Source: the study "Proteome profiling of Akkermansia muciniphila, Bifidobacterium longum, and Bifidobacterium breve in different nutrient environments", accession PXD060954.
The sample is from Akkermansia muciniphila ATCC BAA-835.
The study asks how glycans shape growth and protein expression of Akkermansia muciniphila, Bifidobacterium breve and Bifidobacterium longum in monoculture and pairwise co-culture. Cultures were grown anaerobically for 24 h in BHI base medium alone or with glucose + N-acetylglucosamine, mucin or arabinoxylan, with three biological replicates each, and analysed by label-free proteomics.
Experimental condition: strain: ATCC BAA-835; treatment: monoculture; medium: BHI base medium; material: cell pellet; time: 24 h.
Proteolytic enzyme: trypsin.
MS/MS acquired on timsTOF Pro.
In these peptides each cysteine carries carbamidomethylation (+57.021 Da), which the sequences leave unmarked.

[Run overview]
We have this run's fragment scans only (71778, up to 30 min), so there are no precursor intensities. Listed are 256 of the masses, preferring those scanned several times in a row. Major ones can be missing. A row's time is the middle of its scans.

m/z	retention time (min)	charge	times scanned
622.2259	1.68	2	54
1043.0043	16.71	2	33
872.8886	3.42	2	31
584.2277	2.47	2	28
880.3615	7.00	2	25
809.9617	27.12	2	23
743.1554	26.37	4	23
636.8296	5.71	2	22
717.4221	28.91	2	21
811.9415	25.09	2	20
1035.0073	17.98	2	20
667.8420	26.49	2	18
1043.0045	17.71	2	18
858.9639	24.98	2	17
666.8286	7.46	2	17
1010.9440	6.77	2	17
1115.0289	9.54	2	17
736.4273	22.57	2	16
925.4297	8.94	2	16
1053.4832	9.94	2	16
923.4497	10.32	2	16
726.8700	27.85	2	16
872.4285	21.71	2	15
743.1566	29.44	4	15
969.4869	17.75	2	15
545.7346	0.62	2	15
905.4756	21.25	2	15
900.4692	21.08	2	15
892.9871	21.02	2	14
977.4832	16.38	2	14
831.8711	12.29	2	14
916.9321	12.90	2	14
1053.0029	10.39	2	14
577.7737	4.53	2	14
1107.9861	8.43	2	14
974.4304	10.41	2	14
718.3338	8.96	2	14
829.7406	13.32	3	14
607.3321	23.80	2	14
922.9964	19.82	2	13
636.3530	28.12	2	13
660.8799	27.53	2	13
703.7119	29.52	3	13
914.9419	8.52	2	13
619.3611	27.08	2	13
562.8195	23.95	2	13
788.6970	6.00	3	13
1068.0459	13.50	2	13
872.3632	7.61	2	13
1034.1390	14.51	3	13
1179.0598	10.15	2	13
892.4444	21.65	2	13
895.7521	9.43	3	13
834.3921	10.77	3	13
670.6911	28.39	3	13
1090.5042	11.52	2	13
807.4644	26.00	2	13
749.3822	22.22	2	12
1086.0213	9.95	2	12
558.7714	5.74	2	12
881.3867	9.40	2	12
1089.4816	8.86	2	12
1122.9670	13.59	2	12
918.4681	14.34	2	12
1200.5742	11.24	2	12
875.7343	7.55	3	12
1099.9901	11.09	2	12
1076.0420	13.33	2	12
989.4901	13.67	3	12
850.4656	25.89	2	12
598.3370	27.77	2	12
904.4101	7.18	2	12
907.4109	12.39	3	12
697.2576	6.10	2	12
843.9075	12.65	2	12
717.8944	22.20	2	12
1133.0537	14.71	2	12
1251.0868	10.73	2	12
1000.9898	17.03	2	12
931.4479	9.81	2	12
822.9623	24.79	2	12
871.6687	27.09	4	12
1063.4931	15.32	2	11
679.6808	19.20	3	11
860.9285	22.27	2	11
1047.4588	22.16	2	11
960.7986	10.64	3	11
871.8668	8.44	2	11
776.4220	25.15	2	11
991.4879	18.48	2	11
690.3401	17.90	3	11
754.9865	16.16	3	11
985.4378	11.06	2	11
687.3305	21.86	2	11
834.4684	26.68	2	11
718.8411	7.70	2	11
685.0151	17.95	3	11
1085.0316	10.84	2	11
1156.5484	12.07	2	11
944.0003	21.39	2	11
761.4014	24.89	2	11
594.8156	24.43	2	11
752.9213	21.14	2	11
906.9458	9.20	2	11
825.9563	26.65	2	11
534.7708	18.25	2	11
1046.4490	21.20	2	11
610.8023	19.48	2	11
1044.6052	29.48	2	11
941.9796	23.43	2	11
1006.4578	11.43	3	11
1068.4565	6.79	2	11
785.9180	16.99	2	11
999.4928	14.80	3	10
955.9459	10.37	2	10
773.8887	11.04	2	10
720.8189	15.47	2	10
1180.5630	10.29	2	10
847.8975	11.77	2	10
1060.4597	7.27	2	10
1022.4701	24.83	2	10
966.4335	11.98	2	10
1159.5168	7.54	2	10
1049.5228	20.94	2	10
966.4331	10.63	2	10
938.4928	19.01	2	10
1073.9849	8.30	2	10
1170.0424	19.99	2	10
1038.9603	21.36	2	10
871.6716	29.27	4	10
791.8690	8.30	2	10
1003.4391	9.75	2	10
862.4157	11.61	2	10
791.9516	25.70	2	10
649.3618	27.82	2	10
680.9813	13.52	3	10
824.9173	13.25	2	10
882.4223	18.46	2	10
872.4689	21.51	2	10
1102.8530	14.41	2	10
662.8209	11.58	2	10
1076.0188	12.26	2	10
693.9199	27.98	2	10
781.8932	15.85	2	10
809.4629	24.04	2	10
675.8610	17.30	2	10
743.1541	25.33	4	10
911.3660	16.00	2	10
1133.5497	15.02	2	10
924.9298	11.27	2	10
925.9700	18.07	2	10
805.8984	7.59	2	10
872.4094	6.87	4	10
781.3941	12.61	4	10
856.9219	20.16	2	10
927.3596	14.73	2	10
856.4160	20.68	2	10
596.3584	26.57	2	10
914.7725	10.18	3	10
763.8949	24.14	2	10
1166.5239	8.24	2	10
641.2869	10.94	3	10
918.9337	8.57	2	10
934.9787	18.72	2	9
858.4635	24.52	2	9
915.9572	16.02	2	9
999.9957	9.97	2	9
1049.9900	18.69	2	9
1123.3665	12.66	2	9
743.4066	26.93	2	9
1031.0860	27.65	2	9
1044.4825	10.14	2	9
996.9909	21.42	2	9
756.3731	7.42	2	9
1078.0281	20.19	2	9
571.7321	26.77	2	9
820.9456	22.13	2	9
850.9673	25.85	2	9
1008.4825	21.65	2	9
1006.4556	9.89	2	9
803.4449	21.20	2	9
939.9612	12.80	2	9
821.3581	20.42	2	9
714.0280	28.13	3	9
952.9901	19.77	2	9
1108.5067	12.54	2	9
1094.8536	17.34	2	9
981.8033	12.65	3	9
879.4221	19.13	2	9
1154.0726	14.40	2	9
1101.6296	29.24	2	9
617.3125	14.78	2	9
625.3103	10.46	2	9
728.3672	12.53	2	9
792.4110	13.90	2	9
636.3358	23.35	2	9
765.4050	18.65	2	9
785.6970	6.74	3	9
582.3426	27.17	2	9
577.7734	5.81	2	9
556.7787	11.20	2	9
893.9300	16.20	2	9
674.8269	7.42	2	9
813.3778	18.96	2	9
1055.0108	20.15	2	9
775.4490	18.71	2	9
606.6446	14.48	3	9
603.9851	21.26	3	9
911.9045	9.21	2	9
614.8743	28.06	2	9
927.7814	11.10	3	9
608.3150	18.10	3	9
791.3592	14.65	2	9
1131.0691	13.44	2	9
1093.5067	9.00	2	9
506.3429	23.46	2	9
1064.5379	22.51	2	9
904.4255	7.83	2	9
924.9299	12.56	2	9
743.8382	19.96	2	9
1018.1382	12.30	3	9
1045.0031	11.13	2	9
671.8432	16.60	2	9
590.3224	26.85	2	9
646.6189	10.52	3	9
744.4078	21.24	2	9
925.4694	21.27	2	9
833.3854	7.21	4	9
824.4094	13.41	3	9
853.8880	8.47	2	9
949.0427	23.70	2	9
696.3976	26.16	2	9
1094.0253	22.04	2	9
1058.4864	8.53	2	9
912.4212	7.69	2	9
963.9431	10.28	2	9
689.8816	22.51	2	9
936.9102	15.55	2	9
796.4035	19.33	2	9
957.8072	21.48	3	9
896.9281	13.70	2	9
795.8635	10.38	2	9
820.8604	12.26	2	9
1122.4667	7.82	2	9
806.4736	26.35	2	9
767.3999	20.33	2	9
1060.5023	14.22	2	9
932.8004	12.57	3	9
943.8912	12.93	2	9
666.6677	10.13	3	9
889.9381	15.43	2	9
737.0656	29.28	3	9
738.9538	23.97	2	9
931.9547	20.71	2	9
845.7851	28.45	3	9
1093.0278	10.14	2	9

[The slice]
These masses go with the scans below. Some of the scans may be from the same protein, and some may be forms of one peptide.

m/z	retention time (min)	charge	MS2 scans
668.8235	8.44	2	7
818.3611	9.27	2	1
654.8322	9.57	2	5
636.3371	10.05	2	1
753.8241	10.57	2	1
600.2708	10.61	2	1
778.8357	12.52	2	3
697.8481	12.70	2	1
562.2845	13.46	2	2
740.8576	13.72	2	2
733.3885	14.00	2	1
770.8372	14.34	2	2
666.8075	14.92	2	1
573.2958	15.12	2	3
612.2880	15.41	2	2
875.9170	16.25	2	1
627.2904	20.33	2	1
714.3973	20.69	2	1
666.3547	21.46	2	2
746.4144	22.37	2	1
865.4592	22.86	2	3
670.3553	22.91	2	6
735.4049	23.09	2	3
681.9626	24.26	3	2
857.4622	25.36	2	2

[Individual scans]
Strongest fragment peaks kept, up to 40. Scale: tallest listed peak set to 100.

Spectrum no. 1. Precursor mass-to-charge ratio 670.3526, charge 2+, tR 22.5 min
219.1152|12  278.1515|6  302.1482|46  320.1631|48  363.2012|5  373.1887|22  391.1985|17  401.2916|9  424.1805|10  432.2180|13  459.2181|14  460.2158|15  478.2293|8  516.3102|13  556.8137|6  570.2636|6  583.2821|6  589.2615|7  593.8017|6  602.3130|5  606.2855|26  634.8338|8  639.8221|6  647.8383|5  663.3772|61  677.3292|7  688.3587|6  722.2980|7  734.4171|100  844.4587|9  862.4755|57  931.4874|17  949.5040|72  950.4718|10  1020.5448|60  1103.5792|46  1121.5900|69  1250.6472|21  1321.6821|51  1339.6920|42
Assigned peaks:
401.2916  y3+
516.3102  y4+
663.3772  y5+
734.4171  y6+
862.4755  y7+
949.5040  y8+
1020.5448  y9+
1121.5900  y10+
634.8338  y11++
219.1152  b2+
320.1631  b3+
391.1985  b4+
478.2293  b5+
606.2855  b6+
677.3292  b7+
844.4587  y7-H2O+
931.4874  y8-H2O+
1103.5792  y10-H2O+
1250.6472  y11-H2O+
302.1482  b3-H2O+
373.1887  b4-H2O+
460.2158  b5-H2O+
589.2615  b6-NH3+
363.2012  a4+
1339.6920  precursor+
Rank 1: AFTASQAFDLLR
Match confidence: very strong, 99%
Protein: DNA polymerase III delta' subunit (Amuc_0612, B2UPH2)

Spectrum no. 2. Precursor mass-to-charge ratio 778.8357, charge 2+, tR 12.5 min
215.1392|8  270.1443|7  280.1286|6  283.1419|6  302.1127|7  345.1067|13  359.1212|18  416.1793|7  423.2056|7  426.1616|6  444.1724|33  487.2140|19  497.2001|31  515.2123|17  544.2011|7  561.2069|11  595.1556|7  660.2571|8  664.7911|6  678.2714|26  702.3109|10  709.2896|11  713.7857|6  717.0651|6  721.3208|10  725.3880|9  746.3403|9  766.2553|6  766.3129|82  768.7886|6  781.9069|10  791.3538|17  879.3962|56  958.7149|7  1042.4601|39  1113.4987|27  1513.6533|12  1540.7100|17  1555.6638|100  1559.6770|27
Assigned peaks:
423.2056  y3+
709.2896  y6+
766.3129  y7+
879.3962  y8+
1042.4601  y9+
1113.4987  y10+
721.3208  y14++
345.1067  b4+
444.1724  b5+
515.2123  b6+
678.2714  b7+
791.3538  b8+
702.3109  y7-CH4SO+
426.1616  b5-H2O+
497.2001  b6-H2O+
660.2571  b7-H2O+
416.1793  a5+
487.2140  a6+
Rank 1: DGDGVAYLGNDGTM(ox)R
Match confidence: moderate, 65%
Alternative assignments: DGDGVAYLGDNGTM(ox)R, very weak, 30%
More than one sequence is compatible with the scan.
Protein: Peptidase M60 domain-containing protein (Amuc_0627, B2UPI7), if the peptide is right

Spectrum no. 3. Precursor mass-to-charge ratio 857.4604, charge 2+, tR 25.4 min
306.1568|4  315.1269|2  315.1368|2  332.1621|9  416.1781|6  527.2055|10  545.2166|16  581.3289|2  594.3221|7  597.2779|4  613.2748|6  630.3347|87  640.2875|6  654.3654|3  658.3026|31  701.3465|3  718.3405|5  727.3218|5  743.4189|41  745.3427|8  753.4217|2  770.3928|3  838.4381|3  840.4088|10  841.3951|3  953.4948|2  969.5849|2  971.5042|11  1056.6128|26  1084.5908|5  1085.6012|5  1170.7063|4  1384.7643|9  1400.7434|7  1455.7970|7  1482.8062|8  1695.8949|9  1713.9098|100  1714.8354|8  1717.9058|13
Assigned peaks:
306.1568  y2+
630.3347  y5+
743.4189  y6+
969.5849  y8+
1056.6128  y9+
416.1781  b4+
545.2166  b5+
658.3026  b6+
745.3427  b7+
971.5042  b9+
1084.5908  b10+
527.2055  b5-H2O+
640.2875  b6-H2O+
727.3218  b7-H2O+
840.4088  b8-H2O+
841.3951  b8-NH3+
953.4948  b9-H2O+
1713.9098  precursor+
315.1269  internal-EGQ
1085.6012  b10+ isotope
Rank 1: TEGQEISLLLPNLMR
Match confidence: very strong, 99%
Protein: Peptidase M60 domain-containing protein (Amuc_0627, B2UPI7)

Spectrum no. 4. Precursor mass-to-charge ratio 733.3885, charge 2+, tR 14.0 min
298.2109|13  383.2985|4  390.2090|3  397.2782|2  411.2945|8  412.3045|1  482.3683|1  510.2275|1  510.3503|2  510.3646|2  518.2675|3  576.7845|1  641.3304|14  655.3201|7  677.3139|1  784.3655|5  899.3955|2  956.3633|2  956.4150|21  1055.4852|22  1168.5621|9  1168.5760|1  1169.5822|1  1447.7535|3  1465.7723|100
Assigned peaks:
390.2090  y4+
518.2675  y5+
655.3201  y6+
784.3655  y7+
899.3955  y8+
956.4150  y9+
1055.4852  y10+
1168.5760  y11+
641.3304  y12++
298.2109  b3+
411.2945  b4+
510.3646  b5+
383.2985  a4+
482.3683  a5+
1465.7723  precursor+
1169.5822  y11+ isotope
Rank 1: ALLIVGDEHQGASR
Match confidence: very strong, 99%
Protein: DNA polymerase III delta' subunit (Amuc_0612, B2UPH2)

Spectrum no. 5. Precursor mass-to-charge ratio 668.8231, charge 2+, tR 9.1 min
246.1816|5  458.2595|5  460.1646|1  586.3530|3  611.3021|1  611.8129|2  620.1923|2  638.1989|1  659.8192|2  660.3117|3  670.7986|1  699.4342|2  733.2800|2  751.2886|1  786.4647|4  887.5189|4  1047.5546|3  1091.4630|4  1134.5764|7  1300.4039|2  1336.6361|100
Assigned peaks:
246.1816  y2+
458.2595  y4+
586.3530  y5+
699.4342  y6+
786.4647  y7+
887.5189  y8+
1047.5546  y9+
1134.5764  y10+
611.3021  y11++
638.1989  b6+
751.2886  b7+
1091.4630  b10+
620.1923  b6-H2O+
733.2800  b7-H2O+
659.8192  precursor-H2O++
660.3117  precursor-NH3++
1336.6361  precursor+
Rank 1: DSSCTSLKPDVK
Match confidence: very strong, 99%
Protein: Peptidase M60 domain-containing protein (Amuc_0627, B2UPI7)

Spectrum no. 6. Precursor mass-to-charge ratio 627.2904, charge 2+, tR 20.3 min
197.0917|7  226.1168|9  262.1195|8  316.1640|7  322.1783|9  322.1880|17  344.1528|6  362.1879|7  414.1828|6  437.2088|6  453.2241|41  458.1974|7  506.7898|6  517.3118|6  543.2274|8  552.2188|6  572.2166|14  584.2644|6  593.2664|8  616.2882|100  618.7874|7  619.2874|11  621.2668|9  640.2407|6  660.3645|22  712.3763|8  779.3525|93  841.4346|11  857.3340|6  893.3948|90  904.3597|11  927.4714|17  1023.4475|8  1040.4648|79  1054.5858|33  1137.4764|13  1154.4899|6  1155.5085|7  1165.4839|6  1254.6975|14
Assigned peaks:
322.1880  y2+
453.2241  y3+
616.2882  y4+
779.3525  y5+
893.3948  y6+
1040.4648  y7+
1023.4475  y7-NH3+
1137.4764  y8-NH3+
197.0917  b2-NH3+
458.1974  b4-NH3+
621.2668  b5-NH3+
262.1195  internal-NF
572.2166  internal-NYYM
Rank 1: VNFNYYMFR
Match confidence: very strong, 99%
Protein: Peptidase M60 domain-containing protein (Amuc_0627, B2UPI7)

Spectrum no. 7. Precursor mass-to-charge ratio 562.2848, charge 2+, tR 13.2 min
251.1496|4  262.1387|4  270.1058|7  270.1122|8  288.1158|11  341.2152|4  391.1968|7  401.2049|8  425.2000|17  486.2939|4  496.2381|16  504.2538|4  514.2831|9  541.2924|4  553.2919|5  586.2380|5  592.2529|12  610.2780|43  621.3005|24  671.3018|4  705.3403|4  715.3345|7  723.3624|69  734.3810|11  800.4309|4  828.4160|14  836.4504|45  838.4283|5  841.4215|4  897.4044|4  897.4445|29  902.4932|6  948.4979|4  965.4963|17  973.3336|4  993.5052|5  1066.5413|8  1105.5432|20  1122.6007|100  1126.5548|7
Assigned peaks:
262.1387  y2+
425.2000  y3+
496.2381  y4+
610.2780  y5+
723.3624  y6+
836.4504  y7+
965.4963  y8+
1066.5413  y9+
288.1158  b3+
401.2049  b4+
514.2831  b5+
270.1058  b3-H2O+
486.2939  a5+
341.2152  internal-LIN
Rank 1: GTELINAYDK
Match confidence: very strong, 99%
Protein: Peptidase M60 domain-containing protein (Amuc_0627, B2UPI7)

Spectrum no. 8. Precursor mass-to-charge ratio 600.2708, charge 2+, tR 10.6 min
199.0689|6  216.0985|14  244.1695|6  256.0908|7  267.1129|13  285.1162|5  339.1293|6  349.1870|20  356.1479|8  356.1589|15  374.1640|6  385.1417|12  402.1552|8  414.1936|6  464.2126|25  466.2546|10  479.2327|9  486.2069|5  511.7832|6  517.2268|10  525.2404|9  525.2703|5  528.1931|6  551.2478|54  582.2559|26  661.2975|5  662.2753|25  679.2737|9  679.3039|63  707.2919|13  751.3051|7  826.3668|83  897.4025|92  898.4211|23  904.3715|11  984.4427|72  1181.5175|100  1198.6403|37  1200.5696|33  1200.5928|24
Assigned peaks:
349.1870  y3+
464.2126  y4+
551.2478  y5+
679.3039  y6+
826.3668  y7+
897.4025  y8+
984.4427  y9+
216.0985  b2+
374.1640  b4+
661.2975  y6-H2O+
662.2753  y6-NH3+
199.0689  b2-NH3+
285.1162  b3-H2O+
356.1589  b4-H2O+
904.3715  b9-H2O+
Rank 1: NTSAFQSDAMK
Match confidence: very strong, 99%
Protein: Peptidase M60 domain-containing protein (Amuc_0627, B2UPI7)

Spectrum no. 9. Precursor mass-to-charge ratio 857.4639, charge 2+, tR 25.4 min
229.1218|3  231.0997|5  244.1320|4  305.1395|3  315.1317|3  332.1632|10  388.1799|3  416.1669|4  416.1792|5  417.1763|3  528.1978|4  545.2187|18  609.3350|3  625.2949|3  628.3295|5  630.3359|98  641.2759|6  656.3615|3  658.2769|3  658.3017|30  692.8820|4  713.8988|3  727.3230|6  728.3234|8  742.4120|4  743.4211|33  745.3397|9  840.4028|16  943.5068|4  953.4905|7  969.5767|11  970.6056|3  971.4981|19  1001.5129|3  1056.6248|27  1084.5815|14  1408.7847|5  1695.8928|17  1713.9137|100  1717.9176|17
The same precursor as scan 3 and at about the same time. Recurring here: scan 3's b6+, b7+, b9+, b10+, y5+, y6+, y8+ and y9+.
Assigned peaks:
630.3359  y5+
743.4211  y6+
969.5767  y8+
1056.6248  y9+
713.8988  y12++
742.4120  y13++
231.0997  b2+
416.1792  b4+
545.2187  b5+
658.3017  b6+
745.3397  b7+
971.4981  b9+
1084.5815  b10+
1408.7847  b13+
528.1978  b5-NH3+
641.2759  b6-NH3+
727.3230  b7-H2O+
728.3234  b7-NH3+
840.4028  b8-H2O+
953.4905  b9-H2O+
388.1799  a4+
943.5068  a9+
1713.9137  precursor+
315.1317  internal-EGQ
Rank 1: TEGQEISLLLPNLMR
Match confidence: very strong, 99%
Protein: Peptidase M60 domain-containing protein (Amuc_0627, B2UPI7)

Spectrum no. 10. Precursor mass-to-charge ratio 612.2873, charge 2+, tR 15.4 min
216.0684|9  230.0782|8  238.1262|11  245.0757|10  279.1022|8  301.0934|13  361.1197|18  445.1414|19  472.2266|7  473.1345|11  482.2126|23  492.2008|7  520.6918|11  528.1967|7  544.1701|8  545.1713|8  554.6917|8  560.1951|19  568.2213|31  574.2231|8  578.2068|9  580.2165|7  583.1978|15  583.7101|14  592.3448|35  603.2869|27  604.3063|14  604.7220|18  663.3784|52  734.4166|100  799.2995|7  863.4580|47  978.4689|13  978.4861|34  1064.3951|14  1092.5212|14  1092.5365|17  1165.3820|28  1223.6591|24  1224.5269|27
Assigned peaks:
592.3448  y5+
663.3784  y6+
734.4166  y7+
863.4580  y8+
978.4861  y9+
1092.5365  y10+
361.1197  b3+
473.1345  b4-NH3+
544.1701  b5-NH3+
799.2995  b8-H2O+
603.2869  precursor-H2O++
230.0782  internal-ND
245.0757  internal-DE
Rank 1: MNDEAANAFLK
Match confidence: very strong, 99%
Protein: DNA polymerase III delta' subunit (Amuc_0612, B2UPH2)

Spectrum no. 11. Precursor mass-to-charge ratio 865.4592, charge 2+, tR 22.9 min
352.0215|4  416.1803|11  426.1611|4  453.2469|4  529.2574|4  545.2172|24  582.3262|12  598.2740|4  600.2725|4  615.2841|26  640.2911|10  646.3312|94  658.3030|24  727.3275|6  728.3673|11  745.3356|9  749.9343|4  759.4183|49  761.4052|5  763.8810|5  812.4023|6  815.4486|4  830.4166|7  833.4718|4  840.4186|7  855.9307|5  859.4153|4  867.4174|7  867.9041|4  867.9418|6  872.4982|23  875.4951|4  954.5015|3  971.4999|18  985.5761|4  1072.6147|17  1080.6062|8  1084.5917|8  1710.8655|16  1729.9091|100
Compared with scan 9, the neutral mass is about 15.99 Da heavier. The peaks in common include that scan's b4+, b5+, b6+, b7+, b9+ and b10+. Shifted by that mass: scan 9's y5+ to 646.3312, y6+ to 759.4183, y8+ to 985.5761, y9+ to 1072.6147.
Assigned peaks:
646.3312  y5+
759.4183  y6+
872.4982  y7+
985.5761  y8+
1072.6147  y9+
416.1803  b4+
545.2172  b5+
658.3030  b6+
745.3356  b7+
971.4999  b9+
1084.5917  b10+
640.2911  b6-H2O+
727.3275  b7-H2O+
840.4186  b8-H2O+
1729.9091  precursor+
Rank 1: TEGQEISLLLPNLM(ox)R
Match confidence: very strong, 99%
Protein: Peptidase M60 domain-containing protein (Amuc_0627, B2UPI7)

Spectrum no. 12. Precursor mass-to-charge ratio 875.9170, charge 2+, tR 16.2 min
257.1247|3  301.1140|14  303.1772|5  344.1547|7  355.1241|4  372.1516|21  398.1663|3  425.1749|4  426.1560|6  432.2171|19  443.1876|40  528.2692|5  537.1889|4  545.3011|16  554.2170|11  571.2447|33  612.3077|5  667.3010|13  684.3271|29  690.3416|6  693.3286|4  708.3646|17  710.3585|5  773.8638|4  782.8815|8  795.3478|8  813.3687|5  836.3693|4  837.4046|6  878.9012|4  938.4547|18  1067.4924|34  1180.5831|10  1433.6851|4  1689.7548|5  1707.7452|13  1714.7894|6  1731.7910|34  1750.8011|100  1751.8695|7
Assigned peaks:
303.1772  y2+
432.2171  y3+
545.3011  y4+
708.3646  y5+
837.4046  y6+
938.4547  y7+
1067.4924  y8+
1180.5831  y9+
690.3416  y11++
782.8815  y13++
301.1140  b3+
372.1516  b4+
443.1876  b5+
571.2447  b6+
684.3271  b7+
813.3687  b8+
528.2692  y4-NH3+
1433.6851  y12-NH3+
773.8638  y13-H2O++
355.1241  b4-NH3+
425.1749  b5-H2O+
426.1560  b5-NH3+
554.2170  b6-NH3+
667.3010  b7-NH3+
344.1547  a4+
257.1247  internal-ANA
Rank 1: DANAAQIETEYLEQR
Match confidence: very strong, 99%
Protein: DNA polymerase III delta' subunit (Amuc_0612, B2UPH2)

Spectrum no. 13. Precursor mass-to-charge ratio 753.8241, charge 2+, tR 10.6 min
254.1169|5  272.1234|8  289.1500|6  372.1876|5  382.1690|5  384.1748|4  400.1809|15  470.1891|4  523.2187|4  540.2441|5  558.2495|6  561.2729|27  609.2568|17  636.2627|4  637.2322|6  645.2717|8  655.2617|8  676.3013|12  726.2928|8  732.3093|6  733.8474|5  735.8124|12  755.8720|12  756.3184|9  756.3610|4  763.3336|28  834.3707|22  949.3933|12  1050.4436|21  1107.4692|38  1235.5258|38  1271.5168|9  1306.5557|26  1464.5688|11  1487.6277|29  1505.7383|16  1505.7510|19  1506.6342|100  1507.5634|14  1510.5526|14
Assigned peaks:
561.2729  y4+
676.3013  y5+
763.3336  y6+
834.3707  y7+
949.3933  y8+
1050.4436  y9+
1107.4692  y10+
1235.5258  y11+
1306.5557  y12+
272.1234  b3+
400.1809  b4+
558.2495  b6+
609.2568  y11-H2O++
645.2717  y12-NH3++
382.1690  b4-H2O+
540.2441  b6-H2O+
655.2617  b7-H2O+
372.1876  a4+
1506.6342  precursor+
Rank 1: EAAQGTDASDWEAR
Match confidence: very strong, 99%
Protein: DNA polymerase III delta' subunit (Amuc_0612, B2UPH2)

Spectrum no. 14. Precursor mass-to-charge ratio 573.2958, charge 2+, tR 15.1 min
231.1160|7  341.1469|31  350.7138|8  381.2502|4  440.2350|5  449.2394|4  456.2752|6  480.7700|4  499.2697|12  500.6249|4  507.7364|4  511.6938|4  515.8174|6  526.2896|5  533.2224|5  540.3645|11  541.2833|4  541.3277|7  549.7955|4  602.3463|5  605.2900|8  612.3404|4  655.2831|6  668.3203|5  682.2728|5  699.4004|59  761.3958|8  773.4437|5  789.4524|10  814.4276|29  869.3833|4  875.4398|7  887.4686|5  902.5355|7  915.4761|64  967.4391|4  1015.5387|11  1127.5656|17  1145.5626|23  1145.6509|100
Assigned peaks:
602.3463  y5+
699.4004  y6+
814.4276  y7+
915.4761  y8+
231.1160  b2+
456.2752  y4-NH3+
449.2394  y8-H2O++
341.1469  internal-PEN
Rank 1: MVTDPENVLK
Match confidence: strong, 90%
Protein: Peptidase M60 domain-containing protein (Amuc_0627, B2UPI7)

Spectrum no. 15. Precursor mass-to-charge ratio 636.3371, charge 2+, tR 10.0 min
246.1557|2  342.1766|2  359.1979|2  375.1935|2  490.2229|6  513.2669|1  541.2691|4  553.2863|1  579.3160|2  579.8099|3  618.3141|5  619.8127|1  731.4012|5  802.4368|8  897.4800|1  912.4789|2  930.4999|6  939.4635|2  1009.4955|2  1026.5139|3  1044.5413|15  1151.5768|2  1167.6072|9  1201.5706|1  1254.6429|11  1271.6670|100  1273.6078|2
Assigned peaks:
246.1557  y2+
375.1935  y3+
490.2229  y4+
618.3141  y5+
731.4012  y6+
802.4368  y7+
930.4999  y8+
1044.5413  y9+
579.3160  y10++
342.1766  b3+
541.2691  b5+
897.4800  b8+
1026.5139  b9+
912.4789  y8-H2O+
1009.4955  b9-NH3+
1271.6670  precursor+
Rank 1: NLNQALKDEAR
Match confidence: very strong, 99%
Protein: DNA polymerase III delta' subunit (Amuc_0612, B2UPH2)

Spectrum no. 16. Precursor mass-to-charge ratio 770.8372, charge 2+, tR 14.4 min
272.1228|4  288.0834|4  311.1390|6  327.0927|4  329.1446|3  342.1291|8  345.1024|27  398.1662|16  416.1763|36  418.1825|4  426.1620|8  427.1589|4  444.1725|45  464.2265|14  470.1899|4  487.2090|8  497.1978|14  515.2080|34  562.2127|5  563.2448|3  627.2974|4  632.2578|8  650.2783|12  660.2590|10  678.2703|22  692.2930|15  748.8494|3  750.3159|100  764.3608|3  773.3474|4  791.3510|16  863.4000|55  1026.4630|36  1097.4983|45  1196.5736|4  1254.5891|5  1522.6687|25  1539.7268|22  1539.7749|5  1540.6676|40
Assigned peaks:
464.2265  y4+
750.3159  y7+
863.4000  y8+
1026.4630  y9+
1097.4983  y10+
1196.5736  y11+
627.2974  y12++
288.0834  b3+
345.1024  b4+
444.1725  b5+
515.2080  b6+
678.2703  b7+
791.3510  b8+
327.0927  b4-H2O+
426.1620  b5-H2O+
497.1978  b6-H2O+
660.2590  b7-H2O+
773.3474  b8-H2O+
416.1763  a5+
487.2090  a6+
650.2783  a7+
1540.6676  precursor+
272.1228  internal-DGV
329.1446  internal-GDGV
Rank 1: DGDGVAYLGNDGTMR
Match confidence: strong, 85%
Alternative assignments: DGDGVAYLGDNGTMR, very weak, 10%
More than one sequence is compatible with the scan.
Protein: Peptidase M60 domain-containing protein (Amuc_0627, B2UPI7)

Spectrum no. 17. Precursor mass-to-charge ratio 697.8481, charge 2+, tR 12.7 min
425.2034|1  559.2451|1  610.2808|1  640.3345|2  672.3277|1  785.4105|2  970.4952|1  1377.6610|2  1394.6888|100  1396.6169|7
Against scan 7, this peptide measures about 271.13 Da heavier. The peaks in common include scan 7's y3+ and y5+. Moved by the same mass: scan 7's b3+ to 559.2451 (b5+ here), b4+ to 672.3277 (b6+ here), b5+ to 785.4105 (b7+ here).
Assigned peaks:
425.2034  y3+
610.2808  y5+
640.3345  y11++
559.2451  b5+
672.3277  b6+
785.4105  b7+
970.4952  b9+
1394.6888  precursor+
Rank 1: DRGTELINAYDK
Match confidence: strong, 90%
Protein: Peptidase M60 domain-containing protein (Amuc_0627, B2UPI7)

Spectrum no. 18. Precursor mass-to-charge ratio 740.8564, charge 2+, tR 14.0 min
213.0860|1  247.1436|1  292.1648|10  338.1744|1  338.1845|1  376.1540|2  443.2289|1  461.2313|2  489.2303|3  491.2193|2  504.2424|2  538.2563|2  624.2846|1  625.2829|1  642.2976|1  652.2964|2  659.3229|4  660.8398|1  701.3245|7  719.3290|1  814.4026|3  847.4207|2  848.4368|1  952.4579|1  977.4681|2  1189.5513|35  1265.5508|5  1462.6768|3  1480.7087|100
Assigned peaks:
338.1845  y2+
538.2563  y4+
701.3245  y5+
814.4026  y6+
977.4681  y7+
489.2303  y7++
1189.5513  y9+
659.3229  y10++
292.1648  b2+
504.2424  b4+
1480.7087  precursor+
652.2964  internal-PDYLY
Rank 1: YKPDYLYAEYR
Match confidence: very strong, 99%
Protein: Peptidase M60 domain-containing protein (Amuc_0627, B2UPI7)

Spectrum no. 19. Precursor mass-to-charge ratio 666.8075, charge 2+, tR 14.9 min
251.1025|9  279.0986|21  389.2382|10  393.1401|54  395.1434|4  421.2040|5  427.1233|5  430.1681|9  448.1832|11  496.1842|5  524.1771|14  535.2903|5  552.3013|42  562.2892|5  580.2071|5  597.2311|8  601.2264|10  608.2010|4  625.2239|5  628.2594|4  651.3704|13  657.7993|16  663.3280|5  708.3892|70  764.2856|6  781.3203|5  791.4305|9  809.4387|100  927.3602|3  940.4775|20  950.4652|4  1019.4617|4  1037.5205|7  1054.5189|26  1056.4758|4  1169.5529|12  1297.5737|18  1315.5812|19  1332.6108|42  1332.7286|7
Assigned peaks:
389.2382  y3+
552.3013  y4+
651.3704  y5+
708.3892  y6+
809.4387  y7+
940.4775  y8+
1054.5189  y9+
1169.5529  y10+
279.0986  b2+
393.1401  b3+
524.1771  b4+
625.2239  b5+
781.3203  b7+
791.4305  y7-H2O+
608.2010  b5-NH3+
764.2856  b7-NH3+
927.3602  b8-NH3+
251.1025  a2+
496.1842  a4+
597.2311  a5+
657.7993  precursor-H2O++
1332.6108  precursor+
421.2040  internal-TGVY
Rank 1: YDNMTGVYLEK
Match confidence: very strong, 99%
Protein: Peptidase M60 domain-containing protein (Amuc_0627, B2UPI7)

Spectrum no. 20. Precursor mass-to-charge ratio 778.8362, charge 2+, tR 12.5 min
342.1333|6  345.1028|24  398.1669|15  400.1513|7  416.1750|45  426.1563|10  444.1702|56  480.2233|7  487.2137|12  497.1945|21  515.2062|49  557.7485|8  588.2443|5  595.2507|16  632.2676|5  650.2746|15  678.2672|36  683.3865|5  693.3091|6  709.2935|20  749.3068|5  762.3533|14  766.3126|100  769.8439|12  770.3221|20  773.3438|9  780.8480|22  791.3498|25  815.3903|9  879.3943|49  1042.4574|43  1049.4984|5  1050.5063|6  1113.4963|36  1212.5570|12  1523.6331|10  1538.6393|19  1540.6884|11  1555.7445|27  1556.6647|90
Relative to scan 16, this peptide measures about 16.00 Da heavier. Recurring here: that scan's b4+, b5+, b6+, b7+ and b8+. Shifted by that mass: scan 16's y4+ to 480.2233, y7+ to 766.3126, y8+ to 879.3943, y9+ to 1042.4574, y10+ to 1113.4963.
Assigned peaks:
480.2233  y4+
595.2507  y5+
709.2935  y6+
766.3126  y7+
879.3943  y8+
1042.4574  y9+
1113.4963  y10+
1212.5570  y11+
345.1028  b4+
444.1702  b5+
515.2062  b6+
678.2672  b7+
791.3498  b8+
1049.4984  y10-CH4SO+
426.1563  b5-H2O+
497.1945  b6-H2O+
773.3438  b8-H2O+
416.1750  a5+
487.2137  a6+
650.2746  a7+
770.3221  precursor-NH3++
1556.6647  precursor+
1050.5063  y10-CH4SO+ isotope
Rank 1: DGDGVAYLGNDGTM(ox)R
Match confidence: very strong, 98%
Protein: Peptidase M60 domain-containing protein (Amuc_0627, B2UPI7)

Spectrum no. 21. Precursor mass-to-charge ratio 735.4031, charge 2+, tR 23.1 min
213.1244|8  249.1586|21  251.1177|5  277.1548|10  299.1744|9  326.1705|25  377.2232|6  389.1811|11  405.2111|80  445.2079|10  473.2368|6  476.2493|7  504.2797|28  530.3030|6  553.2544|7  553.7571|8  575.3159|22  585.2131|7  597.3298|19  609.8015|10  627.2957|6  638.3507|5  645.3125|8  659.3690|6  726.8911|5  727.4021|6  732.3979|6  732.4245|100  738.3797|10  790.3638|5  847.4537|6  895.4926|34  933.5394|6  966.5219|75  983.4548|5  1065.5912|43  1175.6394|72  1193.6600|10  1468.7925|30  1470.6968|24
Assigned peaks:
732.4245  y6+
895.4926  y7+
966.5219  y8+
1065.5912  y9+
1193.6600  y10+
597.3298  y10++
277.1548  b2+
405.2111  b3+
504.2797  b4+
575.3159  b5+
738.3797  b6+
1175.6394  y10-H2O+
249.1586  a2+
377.2232  a3+
726.8911  precursor-NH3++
326.1705  internal-PVE
473.2368  internal-PVEF
Rank 1: YIQVAYPVEFLK
Match confidence: strong, 90%
Protein: Peptidase M60 domain-containing protein (Amuc_0627, B2UPI7)

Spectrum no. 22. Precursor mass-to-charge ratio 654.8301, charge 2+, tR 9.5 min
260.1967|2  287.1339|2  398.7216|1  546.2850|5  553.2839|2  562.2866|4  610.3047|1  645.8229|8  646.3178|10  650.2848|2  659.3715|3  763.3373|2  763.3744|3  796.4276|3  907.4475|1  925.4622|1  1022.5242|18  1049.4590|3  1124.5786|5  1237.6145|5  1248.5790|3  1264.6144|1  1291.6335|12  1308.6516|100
Assigned peaks:
260.1967  y2+
546.2850  y5+
659.3715  y6+
796.4276  y7+
398.7216  y7++
925.4622  y8+
1022.5242  y9+
562.2866  y10++
1237.6145  y11+
287.1339  b3+
650.2848  b6+
763.3744  b7+
1049.4590  b10+
907.4475  y8-H2O+
553.2839  y10-H2O++
610.3047  y11-H2O++
645.8229  precursor-H2O++
646.3178  precursor-NH3++
1308.6516  precursor+
Rank 1: ANTPEHIGNDLK
Match confidence: very strong, 99%
Protein: Peptidase M60 domain-containing protein (Amuc_0627, B2UPI7)

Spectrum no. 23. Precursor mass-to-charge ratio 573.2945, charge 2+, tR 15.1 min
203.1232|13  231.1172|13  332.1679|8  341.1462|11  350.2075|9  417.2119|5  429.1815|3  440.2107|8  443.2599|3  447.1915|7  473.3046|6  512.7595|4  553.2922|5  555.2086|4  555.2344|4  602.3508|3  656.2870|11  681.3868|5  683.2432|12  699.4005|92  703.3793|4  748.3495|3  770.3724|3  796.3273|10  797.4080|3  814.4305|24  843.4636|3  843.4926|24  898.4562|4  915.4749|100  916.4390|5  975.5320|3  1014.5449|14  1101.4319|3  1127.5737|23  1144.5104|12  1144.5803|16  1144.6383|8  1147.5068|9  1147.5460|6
The same precursor as scan 14 and at about the same time. The peaks in common include that scan's b2+, y5+, y6+, y7+ and y8+.
Assigned peaks:
473.3046  y4+
602.3508  y5+
699.4005  y6+
350.2075  y6++
814.4305  y7+
915.4749  y8+
1014.5449  y9+
231.1172  b2+
332.1679  b3+
447.1915  b4+
681.3868  y6-H2O+
797.4080  y7-NH3+
898.4562  y8-NH3+
429.1815  b4-H2O+
203.1232  a2+
341.1462  internal-PEN
440.2107  internal-PENV
Rank 1: MVTDPENVLK
Match confidence: very strong, 99%
Protein: Peptidase M60 domain-containing protein (Amuc_0627, B2UPI7)

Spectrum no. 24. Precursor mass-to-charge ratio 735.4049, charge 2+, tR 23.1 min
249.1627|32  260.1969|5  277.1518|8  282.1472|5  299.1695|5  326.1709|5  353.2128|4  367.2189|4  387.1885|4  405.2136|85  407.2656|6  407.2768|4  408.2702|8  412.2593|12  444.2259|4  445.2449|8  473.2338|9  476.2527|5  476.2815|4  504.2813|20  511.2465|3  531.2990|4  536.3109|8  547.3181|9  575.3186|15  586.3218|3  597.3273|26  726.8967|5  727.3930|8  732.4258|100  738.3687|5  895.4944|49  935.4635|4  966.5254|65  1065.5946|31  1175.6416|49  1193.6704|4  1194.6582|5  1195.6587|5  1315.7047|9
Same precursor as scan 21 and at about the same time. Shared peaks include scan 21's b5+, b6+, y6+, y7+, y8+, y9+, y10+ and y10++.
Assigned peaks:
260.1969  y2+
407.2656  y3+
536.3109  y4+
732.4258  y6+
895.4944  y7+
966.5254  y8+
1065.5946  y9+
1193.6704  y10+
597.3273  y10++
277.1518  b2+
405.2136  b3+
504.2813  b4+
575.3186  b5+
738.3687  b6+
1175.6416  y10-H2O+
249.1627  a2+
726.8967  precursor-NH3++
299.1695  internal-QVA
326.1709  internal-PVE
586.3218  internal-PVEFL
727.3930  precursor-NH3++ isotope
Rank 1: YIQVAYPVEFLK
Match confidence: very strong, 99%
Protein: Peptidase M60 domain-containing protein (Amuc_0627, B2UPI7)

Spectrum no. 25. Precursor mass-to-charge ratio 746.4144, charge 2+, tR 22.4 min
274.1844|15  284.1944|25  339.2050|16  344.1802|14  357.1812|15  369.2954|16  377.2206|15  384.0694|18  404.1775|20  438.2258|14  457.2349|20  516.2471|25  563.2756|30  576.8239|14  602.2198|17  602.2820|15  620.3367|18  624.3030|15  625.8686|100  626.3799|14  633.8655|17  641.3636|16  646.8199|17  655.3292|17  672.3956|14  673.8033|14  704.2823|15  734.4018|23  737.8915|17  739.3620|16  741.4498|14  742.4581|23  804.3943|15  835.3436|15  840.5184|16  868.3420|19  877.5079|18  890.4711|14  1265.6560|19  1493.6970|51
Assigned peaks:
563.2756  y5+
1265.6560  y11+
284.1944  b3+
737.8915  precursor-NH3++
Rank 1: LIGIQYQLMGLDK
Match confidence: weak, 55%
Protein: Peptidase M60 domain-containing protein (Amuc_0627, B2UPI7), if the peptide is right

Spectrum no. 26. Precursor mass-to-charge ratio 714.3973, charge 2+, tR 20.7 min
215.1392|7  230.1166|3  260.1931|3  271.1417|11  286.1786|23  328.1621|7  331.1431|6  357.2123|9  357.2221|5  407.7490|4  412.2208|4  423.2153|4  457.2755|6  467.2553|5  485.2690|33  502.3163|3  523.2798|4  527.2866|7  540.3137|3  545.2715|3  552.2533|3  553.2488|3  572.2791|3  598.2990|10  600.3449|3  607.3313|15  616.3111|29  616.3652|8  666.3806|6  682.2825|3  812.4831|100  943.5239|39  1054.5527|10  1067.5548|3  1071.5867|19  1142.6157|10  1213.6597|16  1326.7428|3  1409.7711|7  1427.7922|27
Assigned peaks:
260.1931  y2+
502.3163  y4+
616.3652  y5+
812.4831  y7+
943.5239  y8+
1071.5867  y9+
1142.6157  y10+
1213.6597  y11+
607.3313  y11++
1326.7428  y12+
215.1392  b2+
286.1786  b3+
357.2123  b4+
485.2690  b5+
616.3111  b6+
1054.5527  y9-NH3+
527.2866  y9-H2O++
467.2553  b5-H2O+
598.2990  b6-H2O+
457.2755  a5+
1427.7922  precursor+
271.1417  internal-AAQ
331.1431  internal-AQM
666.3806  internal-PVNELL
Rank 1: TLAAQMPVNELLK
Match confidence: very strong, 99%
Protein: DNA polymerase III delta' subunit (Amuc_0612, B2UPH2)

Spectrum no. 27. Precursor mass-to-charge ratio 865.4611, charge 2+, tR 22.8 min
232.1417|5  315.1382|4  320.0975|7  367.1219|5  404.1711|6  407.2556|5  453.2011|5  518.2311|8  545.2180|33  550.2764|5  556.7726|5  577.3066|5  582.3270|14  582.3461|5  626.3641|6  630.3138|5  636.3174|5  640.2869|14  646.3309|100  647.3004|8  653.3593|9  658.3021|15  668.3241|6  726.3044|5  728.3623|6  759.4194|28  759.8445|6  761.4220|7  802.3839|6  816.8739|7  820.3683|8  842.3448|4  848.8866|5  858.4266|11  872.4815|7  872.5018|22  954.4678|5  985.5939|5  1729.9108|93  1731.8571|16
The same precursor as scan 11 and at about the same time. Recurring here: scan 11's b5+, b6+, y5+, y6+, y7+ and y8+.
Assigned peaks:
646.3309  y5+
759.4194  y6+
872.5018  y7+
985.5939  y8+
545.2180  b5+
658.3021  b6+
858.4266  b8+
640.2869  b6-H2O+
954.4678  b9-NH3+
630.3138  a6+
1729.9108  precursor+
Rank 1: TEGQEISLLLPNLM(ox)R
Match confidence: strong, 90%
Protein: Peptidase M60 domain-containing protein (Amuc_0627, B2UPI7)

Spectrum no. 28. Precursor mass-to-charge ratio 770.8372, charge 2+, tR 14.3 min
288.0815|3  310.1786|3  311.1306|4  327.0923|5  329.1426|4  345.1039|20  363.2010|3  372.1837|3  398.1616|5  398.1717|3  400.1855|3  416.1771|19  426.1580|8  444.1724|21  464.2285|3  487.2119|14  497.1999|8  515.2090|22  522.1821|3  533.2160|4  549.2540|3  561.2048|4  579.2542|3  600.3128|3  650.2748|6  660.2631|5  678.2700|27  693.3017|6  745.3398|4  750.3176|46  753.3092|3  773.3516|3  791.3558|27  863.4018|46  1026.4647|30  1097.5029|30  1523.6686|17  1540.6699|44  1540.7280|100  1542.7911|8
Same precursor as scan 16 and at about the same time. Shared peaks include that scan's b6+, b7+, b8+, y4+, y7+, y8+, y9+ and y10+.
Assigned peaks:
464.2285  y4+
579.2542  y5+
693.3017  y6+
750.3176  y7+
863.4018  y8+
1026.4647  y9+
1097.5029  y10+
549.2540  y10++
288.0815  b3+
345.1039  b4+
444.1724  b5+
515.2090  b6+
678.2700  b7+
791.3558  b8+
327.0923  b4-H2O+
426.1580  b5-H2O+
497.1999  b6-H2O+
660.2631  b7-H2O+
773.3516  b8-H2O+
416.1771  a5+
487.2119  a6+
650.2748  a7+
1540.6699  precursor+
329.1426  internal-GDGV
Rank 1: DGDGVAYLGNDGTMR
Match confidence: very strong, 98%
Protein: Peptidase M60 domain-containing protein (Amuc_0627, B2UPI7)

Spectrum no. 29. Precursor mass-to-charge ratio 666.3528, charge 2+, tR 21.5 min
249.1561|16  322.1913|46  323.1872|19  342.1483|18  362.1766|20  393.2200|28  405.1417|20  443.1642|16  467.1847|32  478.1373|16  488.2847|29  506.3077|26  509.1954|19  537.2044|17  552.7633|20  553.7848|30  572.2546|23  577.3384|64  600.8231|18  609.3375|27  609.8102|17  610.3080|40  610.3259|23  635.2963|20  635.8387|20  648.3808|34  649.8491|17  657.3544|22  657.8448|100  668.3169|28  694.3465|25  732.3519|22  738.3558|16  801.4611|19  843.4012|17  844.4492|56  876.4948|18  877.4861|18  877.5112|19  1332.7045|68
Assigned peaks:
322.1913  y2+
393.2200  y3+
506.3077  y4+
577.3384  y5+
648.3808  y6+
876.4948  y8+
609.3375  y11++
600.8231  y11-NH3++
738.3558  b7-NH3+
657.3544  precursor-H2O++
657.8448  precursor-NH3++
Rank 1: NLNNDLAALAFR
Match confidence: very strong, 99%
Protein: DNA polymerase III delta' subunit (Amuc_0612, B2UPH2)

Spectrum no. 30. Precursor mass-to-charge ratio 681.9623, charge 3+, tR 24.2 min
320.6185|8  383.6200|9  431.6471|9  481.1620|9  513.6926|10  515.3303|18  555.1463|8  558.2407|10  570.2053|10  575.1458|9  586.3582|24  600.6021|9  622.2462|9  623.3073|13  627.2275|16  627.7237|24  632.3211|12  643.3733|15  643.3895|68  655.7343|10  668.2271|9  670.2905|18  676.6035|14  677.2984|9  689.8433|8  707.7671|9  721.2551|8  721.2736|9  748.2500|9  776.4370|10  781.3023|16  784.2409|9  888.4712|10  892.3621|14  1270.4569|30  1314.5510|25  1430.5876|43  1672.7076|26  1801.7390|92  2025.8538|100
Assigned peaks: -
Rank 1: none found

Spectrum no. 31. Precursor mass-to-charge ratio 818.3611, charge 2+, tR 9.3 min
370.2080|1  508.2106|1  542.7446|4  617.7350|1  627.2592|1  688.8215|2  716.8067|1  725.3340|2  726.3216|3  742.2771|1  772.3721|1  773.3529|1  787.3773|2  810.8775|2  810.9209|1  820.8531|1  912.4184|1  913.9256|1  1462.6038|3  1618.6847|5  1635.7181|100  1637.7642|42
Assigned peaks:
627.2592  y4+
742.2771  y5+
542.7446  y8++
725.3340  y11++
716.8067  y11-NH3++
1635.7181  precursor+
Rank 1: ADHLDSVRDEYCR
Match confidence: strong, 90%
Protein: DNA polymerase III delta' subunit (Amuc_0612, B2UPH2)

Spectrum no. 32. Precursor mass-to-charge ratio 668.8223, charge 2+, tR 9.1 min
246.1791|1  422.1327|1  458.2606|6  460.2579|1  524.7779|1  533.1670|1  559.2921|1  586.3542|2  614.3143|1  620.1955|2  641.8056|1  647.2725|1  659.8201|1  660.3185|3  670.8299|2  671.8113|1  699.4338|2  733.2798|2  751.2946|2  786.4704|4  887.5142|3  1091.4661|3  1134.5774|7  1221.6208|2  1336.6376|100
The same precursor as scan 5 and at about the same time. The peaks in common include scan 5's b10+, y2+, y4+, y5+, y6+, y7+, y8+ and y10+.
Assigned peaks:
246.1791  y2+
458.2606  y4+
586.3542  y5+
699.4338  y6+
786.4704  y7+
887.5142  y8+
1134.5774  y10+
1221.6208  y11+
751.2946  b7+
1091.4661  b10+
533.1670  b5-H2O+
620.1955  b6-H2O+
733.2798  b7-H2O+
659.8201  precursor-H2O++
660.3185  precursor-NH3++
1336.6376  precursor+
Rank 1: DSSCTSLKPDVK
Match confidence: very strong, 99%
Protein: Peptidase M60 domain-containing protein (Amuc_0627, B2UPI7)

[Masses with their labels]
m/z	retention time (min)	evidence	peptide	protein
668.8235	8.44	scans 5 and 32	DSSCTSLKPDVK	Peptidase M60 domain-containing protein (B2UPI7)
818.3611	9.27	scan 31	ADHLDSVRDEYCR	DNA polymerase III delta' subunit (B2UPH2)
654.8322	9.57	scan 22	ANTPEHIGNDLK	Peptidase M60 domain-containing protein (B2UPI7)
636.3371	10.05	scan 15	NLNQALKDEAR	DNA polymerase III delta' subunit (B2UPH2)
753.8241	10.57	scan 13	EAAQGTDASDWEAR	DNA polymerase III delta' subunit (B2UPH2)
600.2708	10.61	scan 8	NTSAFQSDAMK	Peptidase M60 domain-containing protein (B2UPI7)
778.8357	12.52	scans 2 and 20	DGDGVAYLGNDGTM(ox)R	Peptidase M60 domain-containing protein (B2UPI7)
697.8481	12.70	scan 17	DRGTELINAYDK	Peptidase M60 domain-containing protein (B2UPI7)
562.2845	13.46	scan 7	GTELINAYDK	Peptidase M60 domain-containing protein (B2UPI7)
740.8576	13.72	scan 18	YKPDYLYAEYR	Peptidase M60 domain-containing protein (B2UPI7)
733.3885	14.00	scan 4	ALLIVGDEHQGASR	DNA polymerase III delta' subunit (B2UPH2)
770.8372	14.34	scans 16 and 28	DGDGVAYLGNDGTMR	Peptidase M60 domain-containing protein (B2UPI7)
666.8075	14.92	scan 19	YDNMTGVYLEK	Peptidase M60 domain-containing protein (B2UPI7)
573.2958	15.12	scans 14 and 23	MVTDPENVLK	Peptidase M60 domain-containing protein (B2UPI7)
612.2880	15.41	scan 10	MNDEAANAFLK	DNA polymerase III delta' subunit (B2UPH2)
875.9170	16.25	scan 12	DANAAQIETEYLEQR	DNA polymerase III delta' subunit (B2UPH2)
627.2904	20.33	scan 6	VNFNYYMFR	Peptidase M60 domain-containing protein (B2UPI7)
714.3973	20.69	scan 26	TLAAQMPVNELLK	DNA polymerase III delta' subunit (B2UPH2)
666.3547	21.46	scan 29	NLNNDLAALAFR	DNA polymerase III delta' subunit (B2UPH2)
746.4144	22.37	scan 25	LIGIQYQLMGLDK (uncertain)	Peptidase M60 domain-containing protein (B2UPI7), if the peptide is right
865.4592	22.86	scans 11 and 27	TEGQEISLLLPNLM(ox)R	Peptidase M60 domain-containing protein (B2UPI7)
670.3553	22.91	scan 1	AFTASQAFDLLR	DNA polymerase III delta' subunit (B2UPH2)
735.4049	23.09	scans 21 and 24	YIQVAYPVEFLK	Peptidase M60 domain-containing protein (B2UPI7)
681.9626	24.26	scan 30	not assigned	-
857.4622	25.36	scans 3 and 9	TEGQEISLLLPNLMR	Peptidase M60 domain-containing protein (B2UPI7)

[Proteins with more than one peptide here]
- Scans 1, 4, 10, 12, 13, 15, 26, 29 and 31: 9 peptides of DNA polymerase III delta' subunit (Amuc_0612, B2UPH2). These scans cover residues 2-13, 24-37, 51-63, 106-116, 175-186, 203-227, 230-244 and 277-289 of its 322 residues.
- Scans 3, 5, 6, 7, 8, 9, 11, 14, 16, 17, 18, 19, 20, 21, 22, 23, 24, 27, 28 and 32: 12 peptides of Peptidase M60 domain-containing protein (Amuc_0627, B2UPI7). These scans cover residues 21-32, 36-58, 69-79, 100-110, 120-134, 230-241, 246-257 and 283-316 of its 506 residues. Scans 2 and 25 may belong here too.